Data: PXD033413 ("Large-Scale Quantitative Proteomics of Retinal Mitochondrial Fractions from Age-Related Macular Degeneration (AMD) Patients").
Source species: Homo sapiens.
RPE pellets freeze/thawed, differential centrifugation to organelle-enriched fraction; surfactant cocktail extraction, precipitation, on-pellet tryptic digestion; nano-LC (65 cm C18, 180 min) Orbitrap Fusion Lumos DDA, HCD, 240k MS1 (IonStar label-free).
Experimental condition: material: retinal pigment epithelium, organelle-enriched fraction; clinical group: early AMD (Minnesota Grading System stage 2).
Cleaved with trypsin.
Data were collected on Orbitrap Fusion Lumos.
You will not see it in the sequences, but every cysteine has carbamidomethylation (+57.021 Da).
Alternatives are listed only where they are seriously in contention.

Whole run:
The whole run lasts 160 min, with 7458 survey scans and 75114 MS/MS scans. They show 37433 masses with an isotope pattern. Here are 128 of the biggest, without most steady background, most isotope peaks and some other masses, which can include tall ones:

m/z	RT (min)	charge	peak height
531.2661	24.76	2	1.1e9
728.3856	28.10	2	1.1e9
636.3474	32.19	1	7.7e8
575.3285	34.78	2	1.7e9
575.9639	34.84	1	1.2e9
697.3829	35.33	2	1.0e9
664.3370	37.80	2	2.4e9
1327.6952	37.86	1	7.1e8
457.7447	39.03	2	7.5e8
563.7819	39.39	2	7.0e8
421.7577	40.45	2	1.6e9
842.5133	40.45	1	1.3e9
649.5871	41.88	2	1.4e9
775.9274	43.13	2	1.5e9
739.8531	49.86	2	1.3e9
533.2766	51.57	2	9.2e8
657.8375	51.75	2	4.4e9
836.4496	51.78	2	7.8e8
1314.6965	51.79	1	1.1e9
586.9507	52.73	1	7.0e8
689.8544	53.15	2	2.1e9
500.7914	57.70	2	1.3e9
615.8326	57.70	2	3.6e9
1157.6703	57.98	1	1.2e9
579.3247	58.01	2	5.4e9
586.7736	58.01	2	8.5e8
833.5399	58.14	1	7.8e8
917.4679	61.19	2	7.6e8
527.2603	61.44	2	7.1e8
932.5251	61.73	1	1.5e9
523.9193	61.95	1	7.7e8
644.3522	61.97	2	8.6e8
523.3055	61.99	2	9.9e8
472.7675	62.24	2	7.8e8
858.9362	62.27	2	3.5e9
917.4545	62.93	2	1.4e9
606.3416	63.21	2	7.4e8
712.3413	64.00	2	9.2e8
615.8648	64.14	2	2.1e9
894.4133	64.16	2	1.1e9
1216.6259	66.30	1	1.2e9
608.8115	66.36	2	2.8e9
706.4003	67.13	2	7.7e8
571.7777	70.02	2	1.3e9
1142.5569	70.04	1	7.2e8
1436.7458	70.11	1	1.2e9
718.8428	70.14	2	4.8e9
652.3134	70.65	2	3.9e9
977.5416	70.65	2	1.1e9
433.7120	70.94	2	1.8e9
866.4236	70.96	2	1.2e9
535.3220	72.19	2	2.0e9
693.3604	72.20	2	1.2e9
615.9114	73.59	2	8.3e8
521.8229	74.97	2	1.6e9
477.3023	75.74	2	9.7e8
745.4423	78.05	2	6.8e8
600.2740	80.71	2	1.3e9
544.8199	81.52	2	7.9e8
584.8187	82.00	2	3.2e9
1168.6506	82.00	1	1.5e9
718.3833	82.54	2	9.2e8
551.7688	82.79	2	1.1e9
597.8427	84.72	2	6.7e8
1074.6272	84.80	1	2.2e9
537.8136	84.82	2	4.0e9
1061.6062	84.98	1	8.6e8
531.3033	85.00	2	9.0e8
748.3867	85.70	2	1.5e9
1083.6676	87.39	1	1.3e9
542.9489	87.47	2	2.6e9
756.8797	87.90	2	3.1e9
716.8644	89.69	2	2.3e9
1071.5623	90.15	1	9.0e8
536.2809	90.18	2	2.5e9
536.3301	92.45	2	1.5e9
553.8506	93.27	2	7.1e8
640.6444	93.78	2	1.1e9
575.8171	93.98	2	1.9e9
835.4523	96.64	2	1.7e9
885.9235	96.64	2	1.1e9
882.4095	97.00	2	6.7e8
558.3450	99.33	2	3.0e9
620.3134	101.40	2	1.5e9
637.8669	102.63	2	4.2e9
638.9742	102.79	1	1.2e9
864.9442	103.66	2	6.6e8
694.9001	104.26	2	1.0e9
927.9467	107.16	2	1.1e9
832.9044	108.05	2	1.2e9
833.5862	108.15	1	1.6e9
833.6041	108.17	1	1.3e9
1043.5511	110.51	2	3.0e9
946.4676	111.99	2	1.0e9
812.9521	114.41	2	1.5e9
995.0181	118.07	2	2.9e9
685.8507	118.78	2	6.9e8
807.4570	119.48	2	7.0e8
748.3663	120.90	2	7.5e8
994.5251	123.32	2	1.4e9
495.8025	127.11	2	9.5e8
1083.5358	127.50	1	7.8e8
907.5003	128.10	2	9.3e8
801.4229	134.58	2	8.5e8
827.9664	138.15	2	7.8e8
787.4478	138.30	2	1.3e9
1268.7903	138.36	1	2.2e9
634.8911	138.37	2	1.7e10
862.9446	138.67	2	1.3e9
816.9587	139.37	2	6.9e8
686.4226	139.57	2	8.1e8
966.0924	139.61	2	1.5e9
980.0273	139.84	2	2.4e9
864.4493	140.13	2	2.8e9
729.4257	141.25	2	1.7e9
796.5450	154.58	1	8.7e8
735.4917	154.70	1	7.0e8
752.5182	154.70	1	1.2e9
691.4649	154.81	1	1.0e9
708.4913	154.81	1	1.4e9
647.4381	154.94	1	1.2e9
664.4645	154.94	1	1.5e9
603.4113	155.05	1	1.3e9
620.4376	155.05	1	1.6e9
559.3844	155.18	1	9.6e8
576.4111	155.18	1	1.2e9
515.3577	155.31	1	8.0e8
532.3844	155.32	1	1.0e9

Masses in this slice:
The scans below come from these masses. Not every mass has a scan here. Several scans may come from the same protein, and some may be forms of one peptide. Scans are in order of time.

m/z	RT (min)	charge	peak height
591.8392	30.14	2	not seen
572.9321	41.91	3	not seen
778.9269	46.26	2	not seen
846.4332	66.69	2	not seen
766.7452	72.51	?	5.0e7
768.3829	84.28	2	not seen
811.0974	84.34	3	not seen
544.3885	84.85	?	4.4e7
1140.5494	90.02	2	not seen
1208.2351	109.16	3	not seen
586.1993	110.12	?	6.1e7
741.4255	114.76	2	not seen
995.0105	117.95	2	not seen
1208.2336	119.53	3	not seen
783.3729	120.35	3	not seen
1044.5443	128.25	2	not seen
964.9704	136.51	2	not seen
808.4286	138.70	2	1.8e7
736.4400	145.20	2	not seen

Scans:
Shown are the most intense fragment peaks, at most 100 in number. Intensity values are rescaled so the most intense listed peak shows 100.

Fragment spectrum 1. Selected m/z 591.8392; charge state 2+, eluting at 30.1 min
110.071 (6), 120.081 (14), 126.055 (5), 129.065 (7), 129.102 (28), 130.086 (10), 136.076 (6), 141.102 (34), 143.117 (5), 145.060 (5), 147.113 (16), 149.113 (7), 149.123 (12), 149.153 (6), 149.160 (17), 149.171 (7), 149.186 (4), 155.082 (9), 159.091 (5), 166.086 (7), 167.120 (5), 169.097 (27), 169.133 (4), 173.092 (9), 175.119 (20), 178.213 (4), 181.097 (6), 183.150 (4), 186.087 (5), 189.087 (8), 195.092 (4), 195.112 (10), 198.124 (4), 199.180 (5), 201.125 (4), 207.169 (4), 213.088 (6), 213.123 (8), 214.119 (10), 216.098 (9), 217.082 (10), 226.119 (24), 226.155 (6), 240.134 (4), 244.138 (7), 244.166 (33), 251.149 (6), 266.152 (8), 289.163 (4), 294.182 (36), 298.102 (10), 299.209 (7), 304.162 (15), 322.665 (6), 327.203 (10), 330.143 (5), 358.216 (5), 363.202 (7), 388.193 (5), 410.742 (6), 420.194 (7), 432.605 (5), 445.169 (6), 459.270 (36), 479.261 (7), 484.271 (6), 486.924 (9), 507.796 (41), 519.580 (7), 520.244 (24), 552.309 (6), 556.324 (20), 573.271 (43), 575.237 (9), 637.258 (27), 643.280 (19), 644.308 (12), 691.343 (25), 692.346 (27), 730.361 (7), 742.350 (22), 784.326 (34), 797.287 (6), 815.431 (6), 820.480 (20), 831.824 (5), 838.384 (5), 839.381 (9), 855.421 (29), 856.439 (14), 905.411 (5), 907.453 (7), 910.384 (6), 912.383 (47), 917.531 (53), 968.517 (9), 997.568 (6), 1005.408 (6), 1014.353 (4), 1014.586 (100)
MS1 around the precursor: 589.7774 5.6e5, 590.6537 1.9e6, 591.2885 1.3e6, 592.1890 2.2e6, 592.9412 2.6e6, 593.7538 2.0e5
Explained peaks: 175.119 = y1 +R | 289.163 = y2 +N | 820.480 = y7 | 410.742 = y7++ | 917.531 = y8 +P | 459.270 = y8++ | 1014.586 = y9 +P | 507.796 = y9++ | 556.324 = y10++ +P | 169.097 = b2 +AP | 266.152 = b3 +P | 363.202 = b4 +P | 141.102 = a2 | 110.071 = imm. H
Proposed peptide: APPPPIHAINR (0.99)
From: Solute carrier family 23 member 2 (SLC23A2, Q9UGH3)

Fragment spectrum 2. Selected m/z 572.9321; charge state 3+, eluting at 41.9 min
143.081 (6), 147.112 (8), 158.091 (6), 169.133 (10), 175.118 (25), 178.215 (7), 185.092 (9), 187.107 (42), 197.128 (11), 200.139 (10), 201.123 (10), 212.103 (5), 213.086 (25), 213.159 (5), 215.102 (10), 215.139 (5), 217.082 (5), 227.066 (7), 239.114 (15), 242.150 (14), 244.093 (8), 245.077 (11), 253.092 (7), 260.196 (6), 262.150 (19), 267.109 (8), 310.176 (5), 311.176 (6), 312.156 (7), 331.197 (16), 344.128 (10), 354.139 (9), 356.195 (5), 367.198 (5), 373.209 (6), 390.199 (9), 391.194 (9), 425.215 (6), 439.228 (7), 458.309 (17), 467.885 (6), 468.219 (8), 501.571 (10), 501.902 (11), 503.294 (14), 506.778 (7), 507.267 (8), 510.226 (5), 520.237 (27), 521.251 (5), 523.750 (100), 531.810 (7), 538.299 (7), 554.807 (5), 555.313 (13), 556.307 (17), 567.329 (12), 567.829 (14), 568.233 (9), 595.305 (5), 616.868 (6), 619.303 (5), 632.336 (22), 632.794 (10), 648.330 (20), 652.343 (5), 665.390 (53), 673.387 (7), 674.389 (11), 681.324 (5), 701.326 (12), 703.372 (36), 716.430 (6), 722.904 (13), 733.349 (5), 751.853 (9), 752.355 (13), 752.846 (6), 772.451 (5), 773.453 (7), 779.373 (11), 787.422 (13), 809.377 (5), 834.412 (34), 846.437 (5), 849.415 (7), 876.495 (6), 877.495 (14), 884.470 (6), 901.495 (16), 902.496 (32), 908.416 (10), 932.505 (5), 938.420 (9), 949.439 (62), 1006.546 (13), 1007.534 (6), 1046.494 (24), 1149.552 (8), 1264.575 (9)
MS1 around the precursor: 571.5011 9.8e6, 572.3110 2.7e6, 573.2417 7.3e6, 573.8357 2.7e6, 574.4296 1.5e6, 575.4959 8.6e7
Explained peaks: 175.118 = y1 +R | 262.150 = y2 +S | 391.194 = y3 +E | 520.237 = y4 +E | 648.330 = y5 +K | 779.373 = y6 +M | 908.416 = y7 +E | 1149.552 = y9 +LQ | 1264.575 = y10 +D | 632.794 = y10++ | 701.326 = y11++ +H | 467.885 = y11+++ | 751.853 = y12++ +T | 501.571 = y12+++ | 215.102 = b2 +DV | 568.233 = b5 +THD | 681.324 = b6 +L | 809.377 = b7 +Q | 938.420 = b8 +E | 158.091 = y1-NH3 | 510.226 = y8-NH3++ | 187.107 = a2 | 354.139 = internal THD | 468.219 = y11+++ M+1 | 501.902 = y12+++ M+1 | 752.355 = y12++ M+1
Proposed peptide: DVTHDLQEMKEESR (0.99)
From: Solute carrier family 2, facilitated glucose transporter member 1 (SLC2A1, P11166)

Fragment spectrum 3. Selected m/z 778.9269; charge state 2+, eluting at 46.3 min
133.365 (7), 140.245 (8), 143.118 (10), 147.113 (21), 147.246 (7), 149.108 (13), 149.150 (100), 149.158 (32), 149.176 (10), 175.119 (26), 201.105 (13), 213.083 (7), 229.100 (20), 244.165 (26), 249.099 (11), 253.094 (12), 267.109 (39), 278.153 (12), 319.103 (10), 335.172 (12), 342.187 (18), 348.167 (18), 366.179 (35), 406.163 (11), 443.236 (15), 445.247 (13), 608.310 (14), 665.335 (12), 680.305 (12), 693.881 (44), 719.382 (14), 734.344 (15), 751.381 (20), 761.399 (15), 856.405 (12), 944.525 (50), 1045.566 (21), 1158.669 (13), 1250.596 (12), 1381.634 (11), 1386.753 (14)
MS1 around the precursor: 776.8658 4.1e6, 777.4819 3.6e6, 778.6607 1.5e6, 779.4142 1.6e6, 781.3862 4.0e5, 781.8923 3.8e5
Explained peaks: 147.113 = y1 +K | 244.165 = y2 +P | 719.382 = y6 | 944.525 = y8 +PK | 1045.566 = y9 +T | 1158.669 = y10 +L | 1386.753 = y12 +PM | 693.881 = y12++ | 143.118 = a2 | 342.187 = internal PML | 443.236 = internal PMLT
Proposed peptide: AVPMLTPKPYSQPK (0.99)
From: LIM and calponin homology domains-containing protein 1 (LIMCH1, Q9UPQ0)

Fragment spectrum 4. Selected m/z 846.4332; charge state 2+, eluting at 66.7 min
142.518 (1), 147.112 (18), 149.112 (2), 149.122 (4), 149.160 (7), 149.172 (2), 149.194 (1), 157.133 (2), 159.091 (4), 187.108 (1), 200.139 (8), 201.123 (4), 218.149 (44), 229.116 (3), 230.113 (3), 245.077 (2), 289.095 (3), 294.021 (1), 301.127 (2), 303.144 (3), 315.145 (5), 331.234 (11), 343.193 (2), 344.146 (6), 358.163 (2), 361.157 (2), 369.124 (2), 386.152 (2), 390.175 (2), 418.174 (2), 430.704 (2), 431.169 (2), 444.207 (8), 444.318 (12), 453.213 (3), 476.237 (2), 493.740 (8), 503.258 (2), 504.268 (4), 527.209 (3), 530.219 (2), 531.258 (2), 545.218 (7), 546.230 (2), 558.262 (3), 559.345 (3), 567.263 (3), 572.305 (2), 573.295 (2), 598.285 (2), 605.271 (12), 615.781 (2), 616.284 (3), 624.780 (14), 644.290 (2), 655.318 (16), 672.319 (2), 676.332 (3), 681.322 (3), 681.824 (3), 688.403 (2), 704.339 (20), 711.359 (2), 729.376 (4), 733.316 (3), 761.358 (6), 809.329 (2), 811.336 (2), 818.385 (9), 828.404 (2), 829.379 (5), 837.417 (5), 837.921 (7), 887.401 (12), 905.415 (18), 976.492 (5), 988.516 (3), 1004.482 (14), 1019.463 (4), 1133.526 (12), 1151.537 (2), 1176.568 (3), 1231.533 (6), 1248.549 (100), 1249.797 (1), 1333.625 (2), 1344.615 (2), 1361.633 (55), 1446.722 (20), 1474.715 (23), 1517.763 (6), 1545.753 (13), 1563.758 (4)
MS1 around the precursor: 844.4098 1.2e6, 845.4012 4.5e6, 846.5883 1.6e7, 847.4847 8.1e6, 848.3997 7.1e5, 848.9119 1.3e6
Explained peaks: 147.112 = y1 +K | 218.149 = y2 +A | 331.234 = y3 +I | 444.318 = y4 +L | 559.345 = y5 +D | 605.271 = b5 | 704.339 = b6 +V | 761.358 = b7 +G | 818.385 = b8 +G | 905.415 = b9 +S | 453.213 = b9++ | 1004.482 = b10 +V | 1133.526 = b11 +E | 567.263 = b11++ | 1248.549 = b12 +D | 624.780 = b12++ | 1361.633 = b13 +L | 681.322 = b13++ | 1474.715 = b14 +I | 1545.753 = b15 +A | 200.139 = y2-H2O | 201.123 = y2-NH3 | 1517.763 = y15-H2O | 887.401 = b9-H2O | 444.207 = b9-H2O++ | 493.740 = b10-H2O++ | 558.262 = b11-H2O++ | 1231.533 = b12-NH3 | 615.781 = b12-H2O++ | 1344.615 = b13-NH3 | 672.319 = b13-H2O++ | 976.492 = a10 | 1446.722 = a14 | 837.921 = prec-NH3++ | 187.108 = internal SV | 229.116 = internal EV | 245.077 = internal ED | 344.146 = internal VED | 358.163 = internal EDL | 616.284 = b12-H2O++ M+1 | 681.824 = b13++ M+1
Proposed peptide: RTMSEVGGSVEDLIAK (0.99)
From: Cathepsin D (CTSD, P07339)

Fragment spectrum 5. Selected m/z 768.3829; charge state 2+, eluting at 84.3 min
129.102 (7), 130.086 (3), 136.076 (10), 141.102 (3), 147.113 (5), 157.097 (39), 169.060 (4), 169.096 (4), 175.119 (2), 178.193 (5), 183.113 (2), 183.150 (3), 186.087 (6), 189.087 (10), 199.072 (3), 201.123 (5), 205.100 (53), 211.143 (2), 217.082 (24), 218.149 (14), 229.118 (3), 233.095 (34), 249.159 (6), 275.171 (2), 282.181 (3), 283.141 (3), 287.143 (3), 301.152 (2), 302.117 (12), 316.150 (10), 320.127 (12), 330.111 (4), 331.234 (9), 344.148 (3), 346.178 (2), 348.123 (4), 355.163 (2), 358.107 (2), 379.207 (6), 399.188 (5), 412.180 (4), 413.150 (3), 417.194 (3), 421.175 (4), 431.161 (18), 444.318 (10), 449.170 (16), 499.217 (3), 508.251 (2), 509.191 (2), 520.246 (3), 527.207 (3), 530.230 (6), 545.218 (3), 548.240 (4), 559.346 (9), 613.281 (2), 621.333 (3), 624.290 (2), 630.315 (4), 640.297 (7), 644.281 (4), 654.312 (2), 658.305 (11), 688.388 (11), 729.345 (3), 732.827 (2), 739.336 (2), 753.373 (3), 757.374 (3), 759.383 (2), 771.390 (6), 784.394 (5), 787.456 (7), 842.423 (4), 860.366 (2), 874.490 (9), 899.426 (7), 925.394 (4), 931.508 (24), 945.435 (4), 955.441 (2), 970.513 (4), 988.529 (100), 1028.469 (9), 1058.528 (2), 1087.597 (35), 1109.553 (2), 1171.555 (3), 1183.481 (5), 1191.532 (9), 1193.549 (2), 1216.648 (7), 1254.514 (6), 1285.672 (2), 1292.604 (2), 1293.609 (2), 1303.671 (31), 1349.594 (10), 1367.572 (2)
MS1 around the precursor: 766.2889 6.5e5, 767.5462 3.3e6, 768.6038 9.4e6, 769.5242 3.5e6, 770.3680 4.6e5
Against scan 4, this peptide measures about 156.10 Da lighter. Shared peaks include scan 4's y1, y2, y3, y4 and y5. Moved by the same mass: that scan's b5 to 449.170 (b4 here), b6 to 548.240 (b5 here).
Explained peaks: 147.113 = y1 +K | 218.149 = y2 +A | 331.234 = y3 +I | 444.318 = y4 +L | 559.346 = y5 +D | 688.388 = y6 +E | 787.456 = y7 +V | 874.490 = y8 +S | 931.508 = y9 +G | 988.529 = y10 +G | 1087.597 = y11 +V | 1216.648 = y12 +E | 1303.671 = y13 +S | 233.095 = b2 +TM | 320.127 = b3 +S | 449.170 = b4 +E | 548.240 = b5 +V | 129.102 = y1-H2O | 130.086 = y1-NH3 | 201.123 = y2-NH3 | 970.513 = y10-H2O | 1285.672 = y13-H2O | 302.117 = b3-H2O | 431.161 = b4-H2O | 530.230 = b5-H2O | 205.100 = a2 | 421.175 = a4 | 520.246 = a5 | 759.383 = prec-H2O++ | 157.097 = internal VG | 189.087 = internal SE-CO | 199.072 = internal SE-H2O | 217.082 = internal SE | 229.118 = internal EV | 301.152 = internal VGGS | 316.150 = internal SEV | 330.111 = internal MSE-H2O | 348.123 = internal MSE
Proposed peptide: TMSEVGGSVEDLIAK (0.99)
From: Cathepsin D (CTSD, P07339)

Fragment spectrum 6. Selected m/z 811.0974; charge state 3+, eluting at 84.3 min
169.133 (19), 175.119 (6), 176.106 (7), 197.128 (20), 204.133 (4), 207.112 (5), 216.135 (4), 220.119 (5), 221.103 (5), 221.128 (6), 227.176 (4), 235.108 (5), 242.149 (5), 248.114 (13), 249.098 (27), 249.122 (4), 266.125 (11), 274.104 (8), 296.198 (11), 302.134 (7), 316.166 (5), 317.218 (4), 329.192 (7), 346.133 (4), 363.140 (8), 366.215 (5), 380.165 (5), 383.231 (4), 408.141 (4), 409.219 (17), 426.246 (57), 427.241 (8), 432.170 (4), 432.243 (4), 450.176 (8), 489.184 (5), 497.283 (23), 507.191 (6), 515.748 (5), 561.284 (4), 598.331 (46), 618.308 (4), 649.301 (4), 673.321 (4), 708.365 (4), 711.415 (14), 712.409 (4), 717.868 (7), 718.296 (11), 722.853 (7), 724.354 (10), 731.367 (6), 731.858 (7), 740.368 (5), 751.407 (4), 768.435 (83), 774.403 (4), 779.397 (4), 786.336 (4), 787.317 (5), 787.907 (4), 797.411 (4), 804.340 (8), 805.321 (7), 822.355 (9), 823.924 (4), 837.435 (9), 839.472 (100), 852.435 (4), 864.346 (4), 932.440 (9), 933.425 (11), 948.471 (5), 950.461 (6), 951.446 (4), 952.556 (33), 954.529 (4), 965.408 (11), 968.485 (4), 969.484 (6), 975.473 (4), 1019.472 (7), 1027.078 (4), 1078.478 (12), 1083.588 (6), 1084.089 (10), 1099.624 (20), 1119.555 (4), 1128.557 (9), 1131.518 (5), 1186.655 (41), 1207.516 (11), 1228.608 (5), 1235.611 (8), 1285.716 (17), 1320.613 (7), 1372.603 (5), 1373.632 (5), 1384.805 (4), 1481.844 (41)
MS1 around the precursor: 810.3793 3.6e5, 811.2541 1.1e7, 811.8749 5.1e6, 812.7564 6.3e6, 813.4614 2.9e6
Explained peaks: 175.119 = y1 +R | 329.192 = y3 +PG | 426.246 = y4 +P | 497.283 = y5 +A | 598.331 = y6 +T | 711.415 = y7 +L | 768.435 = y8 +G | 839.472 = y9 +A | 952.556 = y10 +I | 1099.624 = y11 +F | 1186.655 = y12 +S | 1285.716 = y13 +V | 1384.805 = y14 +V | 1481.844 = y15 +P | 954.529 = y19++ | 1083.588 = y22++ +NSG | 266.125 = b2 +QH | 380.165 = b3 +N | 822.355 = b8 | 740.368 = b14++ | 409.219 = y4-NH3 | 751.407 = y8-NH3 | 248.114 = b2-H2O | 249.098 = b2-NH3 | 363.140 = b3-NH3 | 450.176 = b4-NH3 | 507.191 = b5-NH3 | 302.134 = b6-H2O++ | 718.296 = b7-NH3 | 804.340 = b8-H2O | 805.321 = b8-NH3 | 932.440 = b9-H2O | 933.425 = b9-NH3 | 1128.557 = b11-H2O | 1228.608 = b12-NH3 | 731.367 = b14-H2O++ | 731.858 = b14-NH3++ | 787.907 = b15-H2O++ | 823.924 = b16-NH3++ | 852.435 = b17-NH3++ | 169.133 = internal PV-CO | 197.128 = internal PV | 207.112 = internal SF-CO | 216.135 = internal SK | 235.108 = internal SF | 242.149 = internal IAG | 296.198 = internal PVV | 383.231 = internal PVVS | 1084.089 = y22++ M+1
Proposed peptide: QHNSGPNSKPVVSFIAGLTAPPGR (0.99)
From: Succinate--CoA ligase [ADP/GDP-forming] subunit alpha, mitochondrial (SUCLG1, P53597)

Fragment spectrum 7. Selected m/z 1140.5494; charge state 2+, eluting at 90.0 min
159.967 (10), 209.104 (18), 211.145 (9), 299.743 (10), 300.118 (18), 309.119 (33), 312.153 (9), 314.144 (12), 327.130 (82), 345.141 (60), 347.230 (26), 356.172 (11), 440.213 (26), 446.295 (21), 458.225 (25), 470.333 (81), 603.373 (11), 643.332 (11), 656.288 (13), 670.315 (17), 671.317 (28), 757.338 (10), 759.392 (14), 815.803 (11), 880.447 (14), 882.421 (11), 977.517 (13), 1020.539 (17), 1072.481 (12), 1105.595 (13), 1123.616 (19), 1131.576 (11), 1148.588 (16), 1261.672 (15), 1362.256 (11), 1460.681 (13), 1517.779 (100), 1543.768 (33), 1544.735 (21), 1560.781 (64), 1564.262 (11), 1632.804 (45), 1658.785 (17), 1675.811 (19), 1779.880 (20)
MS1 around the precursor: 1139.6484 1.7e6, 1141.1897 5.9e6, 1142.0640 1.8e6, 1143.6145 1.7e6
Explained peaks: 347.230 = y3 +TVK | 446.295 = y4 +V | 603.373 = y5 +R(+0.98) | 1020.539 = y9 | 1148.588 = y10 +Q | 1261.672 = y11 +L | 1560.781 = y14 +PSD | 1675.811 = y15 +D | 345.141 = b3 +ESQ | 458.225 = b4 +L | 1131.576 = y10-NH3 | 1543.768 = y14-NH3 | 1658.785 = y15-NH3 | 327.130 = b3-H2O | 440.213 = b4-H2O | 300.118 = internal DPS | 656.288 = internal PSDLQD
Proposed peptide: ESQLFDPSDLQDTSNR(+0.98)VTVK (0.90)
From: LIM and calponin homology domains-containing protein 1 (LIMCH1, Q9UPQ0)

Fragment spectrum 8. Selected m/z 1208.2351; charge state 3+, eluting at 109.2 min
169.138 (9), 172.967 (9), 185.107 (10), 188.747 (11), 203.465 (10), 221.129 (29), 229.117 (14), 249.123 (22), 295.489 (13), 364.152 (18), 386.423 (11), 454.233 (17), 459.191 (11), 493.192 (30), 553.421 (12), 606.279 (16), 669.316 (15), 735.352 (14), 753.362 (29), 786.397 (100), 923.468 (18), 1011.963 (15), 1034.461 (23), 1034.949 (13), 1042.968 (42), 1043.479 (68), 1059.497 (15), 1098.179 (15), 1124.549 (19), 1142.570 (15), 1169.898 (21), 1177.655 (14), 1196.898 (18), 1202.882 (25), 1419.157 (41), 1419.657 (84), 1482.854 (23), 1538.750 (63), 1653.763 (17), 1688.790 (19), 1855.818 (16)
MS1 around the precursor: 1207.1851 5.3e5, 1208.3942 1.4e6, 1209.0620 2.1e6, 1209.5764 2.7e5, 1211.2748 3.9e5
Explained peaks: 786.397 = y8 | 923.468 = y9 +H | 1538.750 = y14 | 249.123 = b2 +TF | 364.152 = b3 +D | 493.192 = b4 +E | 606.279 = b5 +I | 1124.549 = b10 | 1653.763 = b16 | 1855.818 = b18 +SD | 1042.968 = b20++ +KT | 1419.157 = b26++ | 229.117 = y2-NH3 | 1419.657 = b14-H2O | 1034.461 = b20-NH3++ | 221.129 = a2 | 454.233 = internal PLGAD | 753.362 = internal PEELFH | 1043.479 = b20++ M+1
Proposed peptide: TFDEIASGFRQGGASQ(+0.98)SDKTPEELFHPLGADSQV (0.50); alternatively TFDEIASGFRQ(+0.98)GGASQSDKTPEELFHPLGADSQV (0.30)
Positional isomers that this scan does not fully resolve.
From: Solute carrier family 2, facilitated glucose transporter member 1 (SLC2A1, P11166)

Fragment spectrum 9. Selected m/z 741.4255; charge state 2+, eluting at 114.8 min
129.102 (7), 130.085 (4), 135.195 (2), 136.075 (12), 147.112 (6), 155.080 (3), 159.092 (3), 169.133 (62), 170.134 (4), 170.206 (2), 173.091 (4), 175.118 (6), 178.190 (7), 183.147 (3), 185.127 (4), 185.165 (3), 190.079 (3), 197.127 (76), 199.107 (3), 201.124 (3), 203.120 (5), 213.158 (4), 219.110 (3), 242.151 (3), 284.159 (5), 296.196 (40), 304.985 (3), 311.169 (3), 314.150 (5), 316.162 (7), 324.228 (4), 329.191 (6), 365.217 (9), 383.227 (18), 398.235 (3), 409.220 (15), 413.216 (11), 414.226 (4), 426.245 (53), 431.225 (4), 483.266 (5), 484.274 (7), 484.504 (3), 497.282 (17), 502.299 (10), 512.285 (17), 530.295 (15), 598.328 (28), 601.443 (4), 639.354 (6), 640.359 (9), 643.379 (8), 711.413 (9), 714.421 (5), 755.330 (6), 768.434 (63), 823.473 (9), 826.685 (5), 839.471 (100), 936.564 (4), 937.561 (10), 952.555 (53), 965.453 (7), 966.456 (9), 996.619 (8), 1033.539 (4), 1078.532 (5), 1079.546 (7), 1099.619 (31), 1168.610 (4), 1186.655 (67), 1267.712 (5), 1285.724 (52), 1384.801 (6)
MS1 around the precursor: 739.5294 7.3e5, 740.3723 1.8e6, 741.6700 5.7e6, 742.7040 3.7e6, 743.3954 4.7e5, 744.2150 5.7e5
Against scan 6, this peptide measures about 949.43 Da lighter. Shared peaks include scan 6's y7, y8, y9, y10, y11, y12, y13 and y14.
Explained peaks: 175.118 = y1 +R | 329.191 = y3 +PG | 426.245 = y4 +P | 497.282 = y5 +A | 598.328 = y6 +T | 711.413 = y7 +L | 768.434 = y8 +G | 839.471 = y9 +A | 952.555 = y10 +I | 1099.619 = y11 +F | 1186.655 = y12 +S | 1285.724 = y13 +V | 1384.801 = y14 +V | 197.127 = b2 +PV | 296.196 = b3 +V | 383.227 = b4 +S | 530.295 = b5 +F | 643.379 = b6 +I | 714.421 = b7 +A | 409.220 = y4-NH3 | 1267.712 = y13-H2O | 365.217 = b4-H2O | 512.285 = b5-H2O | 169.133 = a2 | 502.299 = a5 | 155.080 = internal PG | 173.091 = internal TA | 185.127 = internal IA | 242.151 = internal IAG | 170.134 = a2 M+1
Proposed peptide: PVVSFIAGLTAPPGR (0.99)
From: Succinate--CoA ligase [ADP/GDP-forming] subunit alpha, mitochondrial (SUCLG1, P53597)

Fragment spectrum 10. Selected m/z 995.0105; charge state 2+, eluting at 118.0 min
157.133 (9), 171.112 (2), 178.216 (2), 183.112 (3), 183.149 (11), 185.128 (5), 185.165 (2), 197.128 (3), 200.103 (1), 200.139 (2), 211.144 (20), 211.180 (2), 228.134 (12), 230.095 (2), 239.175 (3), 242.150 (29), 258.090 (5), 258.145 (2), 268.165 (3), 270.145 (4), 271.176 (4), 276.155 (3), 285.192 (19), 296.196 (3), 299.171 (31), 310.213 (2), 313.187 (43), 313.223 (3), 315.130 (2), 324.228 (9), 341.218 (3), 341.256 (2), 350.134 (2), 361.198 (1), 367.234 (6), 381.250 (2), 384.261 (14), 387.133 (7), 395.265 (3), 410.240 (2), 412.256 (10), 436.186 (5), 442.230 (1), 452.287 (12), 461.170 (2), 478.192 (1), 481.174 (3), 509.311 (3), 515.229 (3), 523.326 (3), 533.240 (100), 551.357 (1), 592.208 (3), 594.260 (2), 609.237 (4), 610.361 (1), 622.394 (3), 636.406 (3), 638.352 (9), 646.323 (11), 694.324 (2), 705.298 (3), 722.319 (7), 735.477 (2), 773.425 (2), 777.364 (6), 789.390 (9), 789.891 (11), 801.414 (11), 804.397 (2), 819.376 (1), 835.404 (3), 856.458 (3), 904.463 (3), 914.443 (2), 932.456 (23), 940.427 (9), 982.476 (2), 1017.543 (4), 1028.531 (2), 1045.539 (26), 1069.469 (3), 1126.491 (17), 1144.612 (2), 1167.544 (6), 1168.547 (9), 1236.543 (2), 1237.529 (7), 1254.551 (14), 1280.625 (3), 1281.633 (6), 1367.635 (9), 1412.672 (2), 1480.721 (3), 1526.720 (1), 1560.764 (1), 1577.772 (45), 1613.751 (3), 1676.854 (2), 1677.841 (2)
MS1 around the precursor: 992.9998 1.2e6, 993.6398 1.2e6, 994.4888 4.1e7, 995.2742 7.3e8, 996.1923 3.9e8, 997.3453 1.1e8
Explained peaks: 276.155 = y2 +EK | 436.186 = y3 +C | 533.240 = y4 +P | 646.323 = y5 +I | 777.364 = y6 +M | 940.427 = y7 +Y | 1069.469 = y8 +E | 1126.491 = y9 +G | 1254.551 = y10 +Q | 1367.635 = y11 +I | 1480.721 = y12 +L | 1577.772 = y13 +P | 789.390 = y13++ | 1676.854 = y14 +V | 185.128 = b2 +AI | 242.150 = b3 +G | 313.187 = b4 +A | 412.256 = b5 +V | 509.311 = b6 +P | 622.394 = b7 +L | 735.477 = b8 +I | 258.145 = y2-H2O | 515.229 = y4-H2O | 1236.543 = y10-H2O | 1237.529 = y10-NH3 | 157.133 = a2 | 285.192 = a4 | 384.261 = a5 | 171.112 = internal IG | 183.149 = internal PL-CO | 197.128 = internal VP | 211.144 = internal PL | 228.134 = internal GAV | 230.095 = internal PC-CO | 258.090 = internal PC | 268.165 = internal AVP | 299.171 = internal IQG | 310.213 = internal VPL | 315.130 = internal QGE | 324.228 = internal PLI | 341.218 = internal IGAV | 350.134 = internal GEY | 381.250 = internal AVPL | 387.133 = internal PCE | 452.287 = internal PLIQ | 478.192 = internal QGEY | 481.174 = internal GEYM | 638.352 = internal PLIQGE | 789.891 = y13++ M+1
Proposed peptide: AIGAVPLIQGEYMIPCEK (0.99)
From: Cathepsin D (CTSD, P07339)

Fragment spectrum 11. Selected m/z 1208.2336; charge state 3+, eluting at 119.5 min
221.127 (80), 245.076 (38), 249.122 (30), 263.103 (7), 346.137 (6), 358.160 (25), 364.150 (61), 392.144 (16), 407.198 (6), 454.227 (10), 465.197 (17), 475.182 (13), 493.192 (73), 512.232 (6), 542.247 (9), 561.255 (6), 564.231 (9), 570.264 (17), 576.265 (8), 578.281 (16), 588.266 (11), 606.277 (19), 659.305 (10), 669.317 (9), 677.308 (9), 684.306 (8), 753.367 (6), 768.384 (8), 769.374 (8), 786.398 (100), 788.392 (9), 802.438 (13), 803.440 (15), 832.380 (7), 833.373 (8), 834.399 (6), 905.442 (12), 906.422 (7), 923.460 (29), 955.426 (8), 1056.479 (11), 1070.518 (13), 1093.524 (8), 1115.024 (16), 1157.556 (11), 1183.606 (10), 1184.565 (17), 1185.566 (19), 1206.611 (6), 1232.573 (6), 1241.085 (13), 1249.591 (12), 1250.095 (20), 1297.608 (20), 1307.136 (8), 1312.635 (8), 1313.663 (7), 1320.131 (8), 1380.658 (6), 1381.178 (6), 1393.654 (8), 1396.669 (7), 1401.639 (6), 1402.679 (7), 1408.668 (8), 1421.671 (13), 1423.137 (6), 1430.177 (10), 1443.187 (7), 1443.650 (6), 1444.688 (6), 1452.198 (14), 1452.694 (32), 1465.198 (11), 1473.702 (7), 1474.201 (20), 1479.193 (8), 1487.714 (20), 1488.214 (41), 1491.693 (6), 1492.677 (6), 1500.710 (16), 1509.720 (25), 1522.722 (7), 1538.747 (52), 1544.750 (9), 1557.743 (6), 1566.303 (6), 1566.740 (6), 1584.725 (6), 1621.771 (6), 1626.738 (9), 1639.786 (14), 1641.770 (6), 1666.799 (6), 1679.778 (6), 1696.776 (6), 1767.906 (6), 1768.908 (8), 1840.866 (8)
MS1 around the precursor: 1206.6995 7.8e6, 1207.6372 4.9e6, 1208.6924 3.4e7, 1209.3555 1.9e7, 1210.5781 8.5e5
Explained peaks: 576.265 = y6 | 786.398 = y8 +PL | 923.460 = y9 +H | 1070.518 = y10 +F | 1183.606 = y11 +L | 1312.635 = y12 +E | 1538.747 = y14 +PE | 1639.786 = y15 +T | 1767.906 = y16 +K | 1185.566 = y23++ | 1249.591 = y24++ +Q | 1430.177 = y27++ +GFR(+0.98) | 1473.702 = y28++ +S | 249.122 = b2 +TF | 364.150 = b3 +D | 493.192 = b4 +E | 606.277 = b5 +I | 677.308 = b6 +A | 684.306 = b13++ | 768.384 = y8-H2O | 769.374 = y8-NH3 | 905.442 = y9-H2O | 906.422 = y9-NH3 | 1621.771 = y15-H2O | 1241.085 = y24-NH3++ | 1421.671 = y27-NH3++ | 1465.198 = y28-NH3++ | 1500.710 = y29-NH3++ | 346.137 = b3-H2O | 475.182 = b4-H2O | 588.266 = b5-H2O | 659.305 = b6-H2O | 221.127 = a2 | 465.197 = a4 | 578.281 = a5 | 245.076 = internal DE | 263.103 = internal FD | 358.160 = internal DEI | 392.144 = internal FDE | 454.227 = internal PLGAD | 1250.095 = y24++ M+1 | 1474.201 = y28++ M+1 | 1768.908 = y16 M+1
Proposed peptide: TFDEIASGFR(+0.98)QGGASQSDKTPEELFHPLGADSQV (0.95)
From: Solute carrier family 2, facilitated glucose transporter member 1 (SLC2A1, P11166)

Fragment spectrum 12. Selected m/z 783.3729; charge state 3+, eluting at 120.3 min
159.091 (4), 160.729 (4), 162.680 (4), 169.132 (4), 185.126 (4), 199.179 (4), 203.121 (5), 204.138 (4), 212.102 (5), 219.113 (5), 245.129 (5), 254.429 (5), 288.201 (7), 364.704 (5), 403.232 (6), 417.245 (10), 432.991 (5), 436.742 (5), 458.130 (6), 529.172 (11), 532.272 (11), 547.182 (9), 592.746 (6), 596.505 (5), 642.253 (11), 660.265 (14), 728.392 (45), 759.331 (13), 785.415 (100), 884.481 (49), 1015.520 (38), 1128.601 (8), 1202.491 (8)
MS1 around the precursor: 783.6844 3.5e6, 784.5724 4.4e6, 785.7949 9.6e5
Explained peaks: 288.201 = y2 +VR(+14.02) | 417.245 = y3 +E | 532.272 = y4 +D | 728.392 = y6 +PV | 364.704 = y6++ | 785.415 = y7 +G | 884.481 = y8 +V | 1015.520 = y9 +M | 1128.601 = y10 +L | 547.182 = b5 | 660.265 = b6 +I | 759.331 = b7 +V | 458.130 = b4-H2O | 529.172 = b5-H2O | 642.253 = b6-H2O | 1202.491 = b12-H2O | 185.126 = internal AI
Proposed peptide: EGCEAIVDTGTSLMVGPVDEVR(+14.02) (0.50); alternatively EGCEAIVDTGTSLMVGPVDE(+14.02)VR (0.30); alternatively EGCEAIVDTGTSLMVGPVD(+14.02)EVR (0.10)
Positional isomers that this scan does not fully resolve.
From: Cathepsin D (CTSD, P07339)

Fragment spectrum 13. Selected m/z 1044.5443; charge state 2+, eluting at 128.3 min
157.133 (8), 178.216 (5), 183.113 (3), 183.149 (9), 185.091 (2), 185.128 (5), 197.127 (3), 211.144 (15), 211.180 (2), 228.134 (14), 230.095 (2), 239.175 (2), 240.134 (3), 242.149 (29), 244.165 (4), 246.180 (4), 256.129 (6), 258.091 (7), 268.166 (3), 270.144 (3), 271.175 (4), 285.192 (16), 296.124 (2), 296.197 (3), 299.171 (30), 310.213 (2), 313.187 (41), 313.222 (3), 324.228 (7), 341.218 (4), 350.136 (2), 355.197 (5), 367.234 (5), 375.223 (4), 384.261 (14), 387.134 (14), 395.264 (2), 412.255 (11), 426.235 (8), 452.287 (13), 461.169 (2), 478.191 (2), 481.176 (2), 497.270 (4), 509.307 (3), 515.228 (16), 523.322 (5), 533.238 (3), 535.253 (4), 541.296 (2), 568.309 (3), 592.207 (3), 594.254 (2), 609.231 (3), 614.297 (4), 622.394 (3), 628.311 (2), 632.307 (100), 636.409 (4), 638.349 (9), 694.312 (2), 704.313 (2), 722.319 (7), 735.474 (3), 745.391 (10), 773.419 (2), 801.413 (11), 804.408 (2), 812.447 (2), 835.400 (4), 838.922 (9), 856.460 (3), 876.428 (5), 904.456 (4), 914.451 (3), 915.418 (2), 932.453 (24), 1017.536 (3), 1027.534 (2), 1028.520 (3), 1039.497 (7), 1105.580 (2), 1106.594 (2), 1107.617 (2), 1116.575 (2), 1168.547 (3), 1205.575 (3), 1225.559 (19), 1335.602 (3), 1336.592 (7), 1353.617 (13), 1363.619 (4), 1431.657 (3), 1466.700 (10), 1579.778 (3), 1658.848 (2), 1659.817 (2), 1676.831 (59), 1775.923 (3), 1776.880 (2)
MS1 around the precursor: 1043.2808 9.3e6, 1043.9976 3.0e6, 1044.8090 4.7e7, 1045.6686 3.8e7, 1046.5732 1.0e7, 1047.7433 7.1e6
Against scan 10, this peptide measures about 99.07 Da heavier. The peaks in common include scan 10's b2, b3, b4, b5, b6, b7 and b8. Shifted by that mass: that scan's y2 to 375.223 (y3 here), y3 to 535.253 (y4 here), y4 to 632.307 (y5 here), y5 to 745.391 (y6 here), y6 to 876.428 (y7 here).
Explained peaks: 246.180 = y2 +KV | 375.223 = y3 +E | 535.253 = y4 +C | 632.307 = y5 +P | 745.391 = y6 +I | 876.428 = y7 +M | 1039.497 = y8 +Y | 1168.547 = y9 +E | 1225.559 = y10 +G | 1353.617 = y11 +Q | 1466.700 = y12 +I | 1579.778 = y13 +L | 1676.831 = y14 +P | 838.922 = y14++ | 185.128 = b2 +AI | 242.149 = b3 +G | 313.187 = b4 +A | 412.255 = b5 +V | 509.307 = b6 +P | 622.394 = b7 +L | 735.474 = b8 +I | 614.297 = y5-H2O | 1335.602 = y11-H2O | 1336.592 = y11-NH3 | 1659.817 = y14-NH3 | 157.133 = a2 | 285.192 = a4 | 384.261 = a5 | 183.149 = internal PL-CO | 197.127 = internal VP | 211.144 = internal PL | 228.134 = internal GAV | 230.095 = internal PC-CO | 258.091 = internal PC | 268.166 = internal AVP | 299.171 = internal IQG | 310.213 = internal VPL | 324.228 = internal PLI | 341.218 = internal IGAV | 350.136 = internal GEY | 387.134 = internal PCE | 452.287 = internal PLIQ | 478.191 = internal QGEY | 481.176 = internal GEYM | 515.228 = internal PCEK | 638.349 = internal PLIQGE
Proposed peptide: AIGAVPLIQGEYMIPCEKV (0.99)
From: Cathepsin D (CTSD, P07339)

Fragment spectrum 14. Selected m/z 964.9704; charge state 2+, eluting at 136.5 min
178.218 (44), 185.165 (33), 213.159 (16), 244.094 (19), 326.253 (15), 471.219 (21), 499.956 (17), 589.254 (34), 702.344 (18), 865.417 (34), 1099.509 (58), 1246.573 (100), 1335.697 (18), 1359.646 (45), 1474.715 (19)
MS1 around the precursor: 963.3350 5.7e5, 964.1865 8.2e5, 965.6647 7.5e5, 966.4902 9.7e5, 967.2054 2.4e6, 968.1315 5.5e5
Explained peaks: 589.254 = y5 | 702.344 = y6 +L | 865.417 = y7 +Y | 1099.509 = y9 +SF | 1246.573 = y10 +F | 1359.646 = y11 +I | 213.159 = b2 +LV | 185.165 = a2 | 244.094 = internal DQ | 471.219 = internal DQNI
Proposed peptide: LVDQNIFSFYLSRDPD (0.90)
From: Cathepsin D (CTSD, P07339)

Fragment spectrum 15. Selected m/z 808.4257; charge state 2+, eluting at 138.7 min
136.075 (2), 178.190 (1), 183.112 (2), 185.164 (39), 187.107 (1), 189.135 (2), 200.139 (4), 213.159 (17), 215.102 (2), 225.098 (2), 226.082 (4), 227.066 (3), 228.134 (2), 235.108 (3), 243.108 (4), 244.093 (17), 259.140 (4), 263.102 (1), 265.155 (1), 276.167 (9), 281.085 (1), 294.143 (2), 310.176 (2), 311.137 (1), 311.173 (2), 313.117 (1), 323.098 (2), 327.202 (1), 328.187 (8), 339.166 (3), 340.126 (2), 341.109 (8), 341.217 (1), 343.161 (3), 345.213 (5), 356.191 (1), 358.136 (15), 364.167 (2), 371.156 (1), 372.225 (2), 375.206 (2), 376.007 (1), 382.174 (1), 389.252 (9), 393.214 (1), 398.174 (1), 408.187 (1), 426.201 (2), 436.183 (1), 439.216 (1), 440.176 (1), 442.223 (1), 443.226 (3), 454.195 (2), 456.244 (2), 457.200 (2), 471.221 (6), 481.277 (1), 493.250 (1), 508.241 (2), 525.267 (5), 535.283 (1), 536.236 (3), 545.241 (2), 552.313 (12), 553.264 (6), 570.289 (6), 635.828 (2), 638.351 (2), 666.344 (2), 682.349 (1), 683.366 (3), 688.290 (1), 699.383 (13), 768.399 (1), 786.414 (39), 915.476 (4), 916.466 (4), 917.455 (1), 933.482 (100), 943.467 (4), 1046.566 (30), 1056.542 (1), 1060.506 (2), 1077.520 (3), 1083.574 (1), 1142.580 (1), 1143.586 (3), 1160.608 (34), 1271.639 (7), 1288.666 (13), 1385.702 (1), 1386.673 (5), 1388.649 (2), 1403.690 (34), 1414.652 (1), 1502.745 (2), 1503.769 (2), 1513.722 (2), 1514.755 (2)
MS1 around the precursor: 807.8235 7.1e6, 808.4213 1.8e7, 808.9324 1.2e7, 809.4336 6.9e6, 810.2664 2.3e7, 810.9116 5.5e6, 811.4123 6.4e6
Relative to scan 14, the neutral mass is about 313.09 Da lighter. Shared peaks include scan 14's b2. Shifted by that mass: that scan's y5 to 276.167 (y2 here), y6 to 389.252 (y3 here), y9 to 786.414 (y6 here), y10 to 933.482 (y7 here), y11 to 1046.566 (y8 here).
Explained peaks: 189.135 = y1 +R(+14.02) | 276.167 = y2 +S | 389.252 = y3 +L | 552.313 = y4 +Y | 699.383 = y5 +F | 786.414 = y6 +S | 933.482 = y7 +F | 1046.566 = y8 +I | 1160.608 = y9 +N | 1288.666 = y10 +Q | 1403.690 = y11 +D | 1502.745 = y12 +V | 213.159 = b2 +LV | 328.187 = b3 +D | 456.244 = b4 +Q | 570.289 = b5 +N | 683.366 = b6 +I | 259.140 = y2-NH3 | 372.225 = y3-NH3 | 535.283 = y4-NH3 | 682.349 = y5-NH3 | 768.399 = y6-H2O | 915.476 = y7-H2O | 1143.586 = y9-NH3 | 1271.639 = y10-NH3 | 635.828 = y10-H2O++ | 1386.673 = y11-NH3 | 310.176 = b3-H2O | 439.216 = b4-NH3 | 553.264 = b5-NH3 | 666.344 = b6-NH3 | 185.164 = a2 | 187.107 = internal VD-CO | 200.139 = internal NI-CO | 215.102 = internal VD | 228.134 = internal NI | 235.108 = internal FS | 243.108 = internal QN | 244.093 = internal DQ | 311.137 = internal FY | 343.161 = internal VDQ | 356.191 = internal QNI | 358.136 = internal DQN | 364.167 = internal FSF-H2O | 382.174 = internal FSF | 398.174 = internal SFY | 457.200 = internal VDQN | 471.221 = internal DQNI | 545.241 = internal FSFY | 136.075 = imm. Y
Proposed peptide: LVDQNIFSFYLSR(+14.02) (0.90)
From: Cathepsin D (CTSD, P07339)

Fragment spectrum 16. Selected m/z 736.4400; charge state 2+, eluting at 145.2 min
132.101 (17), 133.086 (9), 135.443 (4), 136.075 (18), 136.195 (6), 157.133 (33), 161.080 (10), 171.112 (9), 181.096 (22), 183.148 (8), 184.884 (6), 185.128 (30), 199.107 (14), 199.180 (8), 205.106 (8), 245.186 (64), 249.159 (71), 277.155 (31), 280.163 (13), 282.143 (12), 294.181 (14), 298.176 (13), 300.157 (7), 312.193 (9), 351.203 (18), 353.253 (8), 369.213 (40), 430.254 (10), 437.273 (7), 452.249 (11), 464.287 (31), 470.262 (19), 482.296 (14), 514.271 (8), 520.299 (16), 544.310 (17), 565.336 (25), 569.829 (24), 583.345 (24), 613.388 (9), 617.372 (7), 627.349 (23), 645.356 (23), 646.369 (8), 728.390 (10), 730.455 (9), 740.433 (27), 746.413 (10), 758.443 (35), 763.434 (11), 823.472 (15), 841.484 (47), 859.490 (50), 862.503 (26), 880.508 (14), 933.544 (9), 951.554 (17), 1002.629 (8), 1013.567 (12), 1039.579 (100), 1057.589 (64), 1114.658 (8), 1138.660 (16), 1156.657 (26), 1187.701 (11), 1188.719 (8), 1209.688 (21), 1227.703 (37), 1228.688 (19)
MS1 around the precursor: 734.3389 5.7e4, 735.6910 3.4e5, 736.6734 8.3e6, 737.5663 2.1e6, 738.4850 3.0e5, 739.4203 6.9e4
Explained peaks: 132.101 = y1 +I | 245.186 = y2 +L | 613.388 = y6 | 277.155 = b2 +YI | 544.310 = b5 +GPL | 645.356 = b6 +T | 758.443 = b7 +I | 859.490 = b8 +T | 1057.589 = b10 +PT | 1156.657 = b11 +V | 1227.703 = b12 +A | 627.349 = b6-H2O | 740.433 = b7-H2O | 841.484 = b8-H2O | 1039.579 = b10-H2O | 1209.688 = b12-H2O | 249.159 = a2 | 157.133 = internal AL-CO | 171.112 = internal IG | 181.096 = internal TP-H2O | 185.128 = internal AL | 199.107 = internal TP | 280.163 = internal PTV-H2O | 282.143 = internal TPT-H2O | 294.181 = internal PLT-H2O | 298.176 = internal PTV | 300.157 = internal TPT | 312.193 = internal PLT | 369.213 = internal GPLT | 482.296 = internal PTVAL | 136.075 = imm. Y
Proposed peptide: YIGPLTITPTVALI (0.99)
From: Solute carrier family 23 member 2 (SLC23A2, Q9UGH3)

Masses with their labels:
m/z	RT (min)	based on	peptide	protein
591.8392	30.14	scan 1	APPPPIHAINR	SLC23A2
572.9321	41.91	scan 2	DVTHDLQEMKEESR	SLC2A1
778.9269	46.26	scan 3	AVPMLTPKPYSQPK	LIMCH1
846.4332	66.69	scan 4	RTMSEVGGSVEDLIAK	CTSD
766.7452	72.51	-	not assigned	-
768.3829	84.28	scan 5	TMSEVGGSVEDLIAK	CTSD
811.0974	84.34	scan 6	QHNSGPNSKPVVSFIAGLTAPPGR	SUCLG1
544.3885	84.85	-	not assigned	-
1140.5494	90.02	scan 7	ESQLFDPSDLQDTSNR(+0.98)VTVK	LIMCH1
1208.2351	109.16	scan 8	TFDEIASGFRQGGASQ(+0.98)SDKTPEELFHPLGADSQV (site uncertain)	SLC2A1
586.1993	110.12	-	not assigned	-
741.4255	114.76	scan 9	PVVSFIAGLTAPPGR	SUCLG1
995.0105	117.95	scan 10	AIGAVPLIQGEYMIPCEK	CTSD
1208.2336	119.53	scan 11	TFDEIASGFR(+0.98)QGGASQSDKTPEELFHPLGADSQV	SLC2A1
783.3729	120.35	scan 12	EGCEAIVDTGTSLMVGPVDEVR(+14.02) (site uncertain)	CTSD
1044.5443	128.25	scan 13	AIGAVPLIQGEYMIPCEKV	CTSD
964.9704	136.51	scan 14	LVDQNIFSFYLSRDPD	CTSD
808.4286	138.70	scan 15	LVDQNIFSFYLSR(+14.02)	CTSD
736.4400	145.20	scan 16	YIGPLTITPTVALI	SLC23A2

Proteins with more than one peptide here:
- Scans 1 and 16: 2 peptides of Solute carrier family 23 member 2 (SLC23A2, Q9UGH3). These scans cover residues 241-254 and 407-417 of its 650 residues.
- Scans 2, 8 and 11: 2 peptides of Solute carrier family 2, facilitated glucose transporter member 1 (SLC2A1, P11166). These scans cover residues 236-249 and 459-492 of its 492 residues.
- Scans 3 and 7: 2 peptides of LIM and calponin homology domains-containing protein 1 (LIMCH1, Q9UPQ0). These scans cover residues 96-115 and 532-545 of its 1083 residues.
- Scans 4, 5, 10, 12, 13, 14 and 15: 7 peptides of Cathepsin D (CTSD, P07339). These scans cover residues 34-49, 223-238, 288-309 and 314-332 of its 412 residues.
- Scans 6 and 9: 2 peptides of Succinate--CoA ligase [ADP/GDP-forming] subunit alpha, mitochondrial (SUCLG1, P53597). These scans cover residues 272-295 of its 346 residues.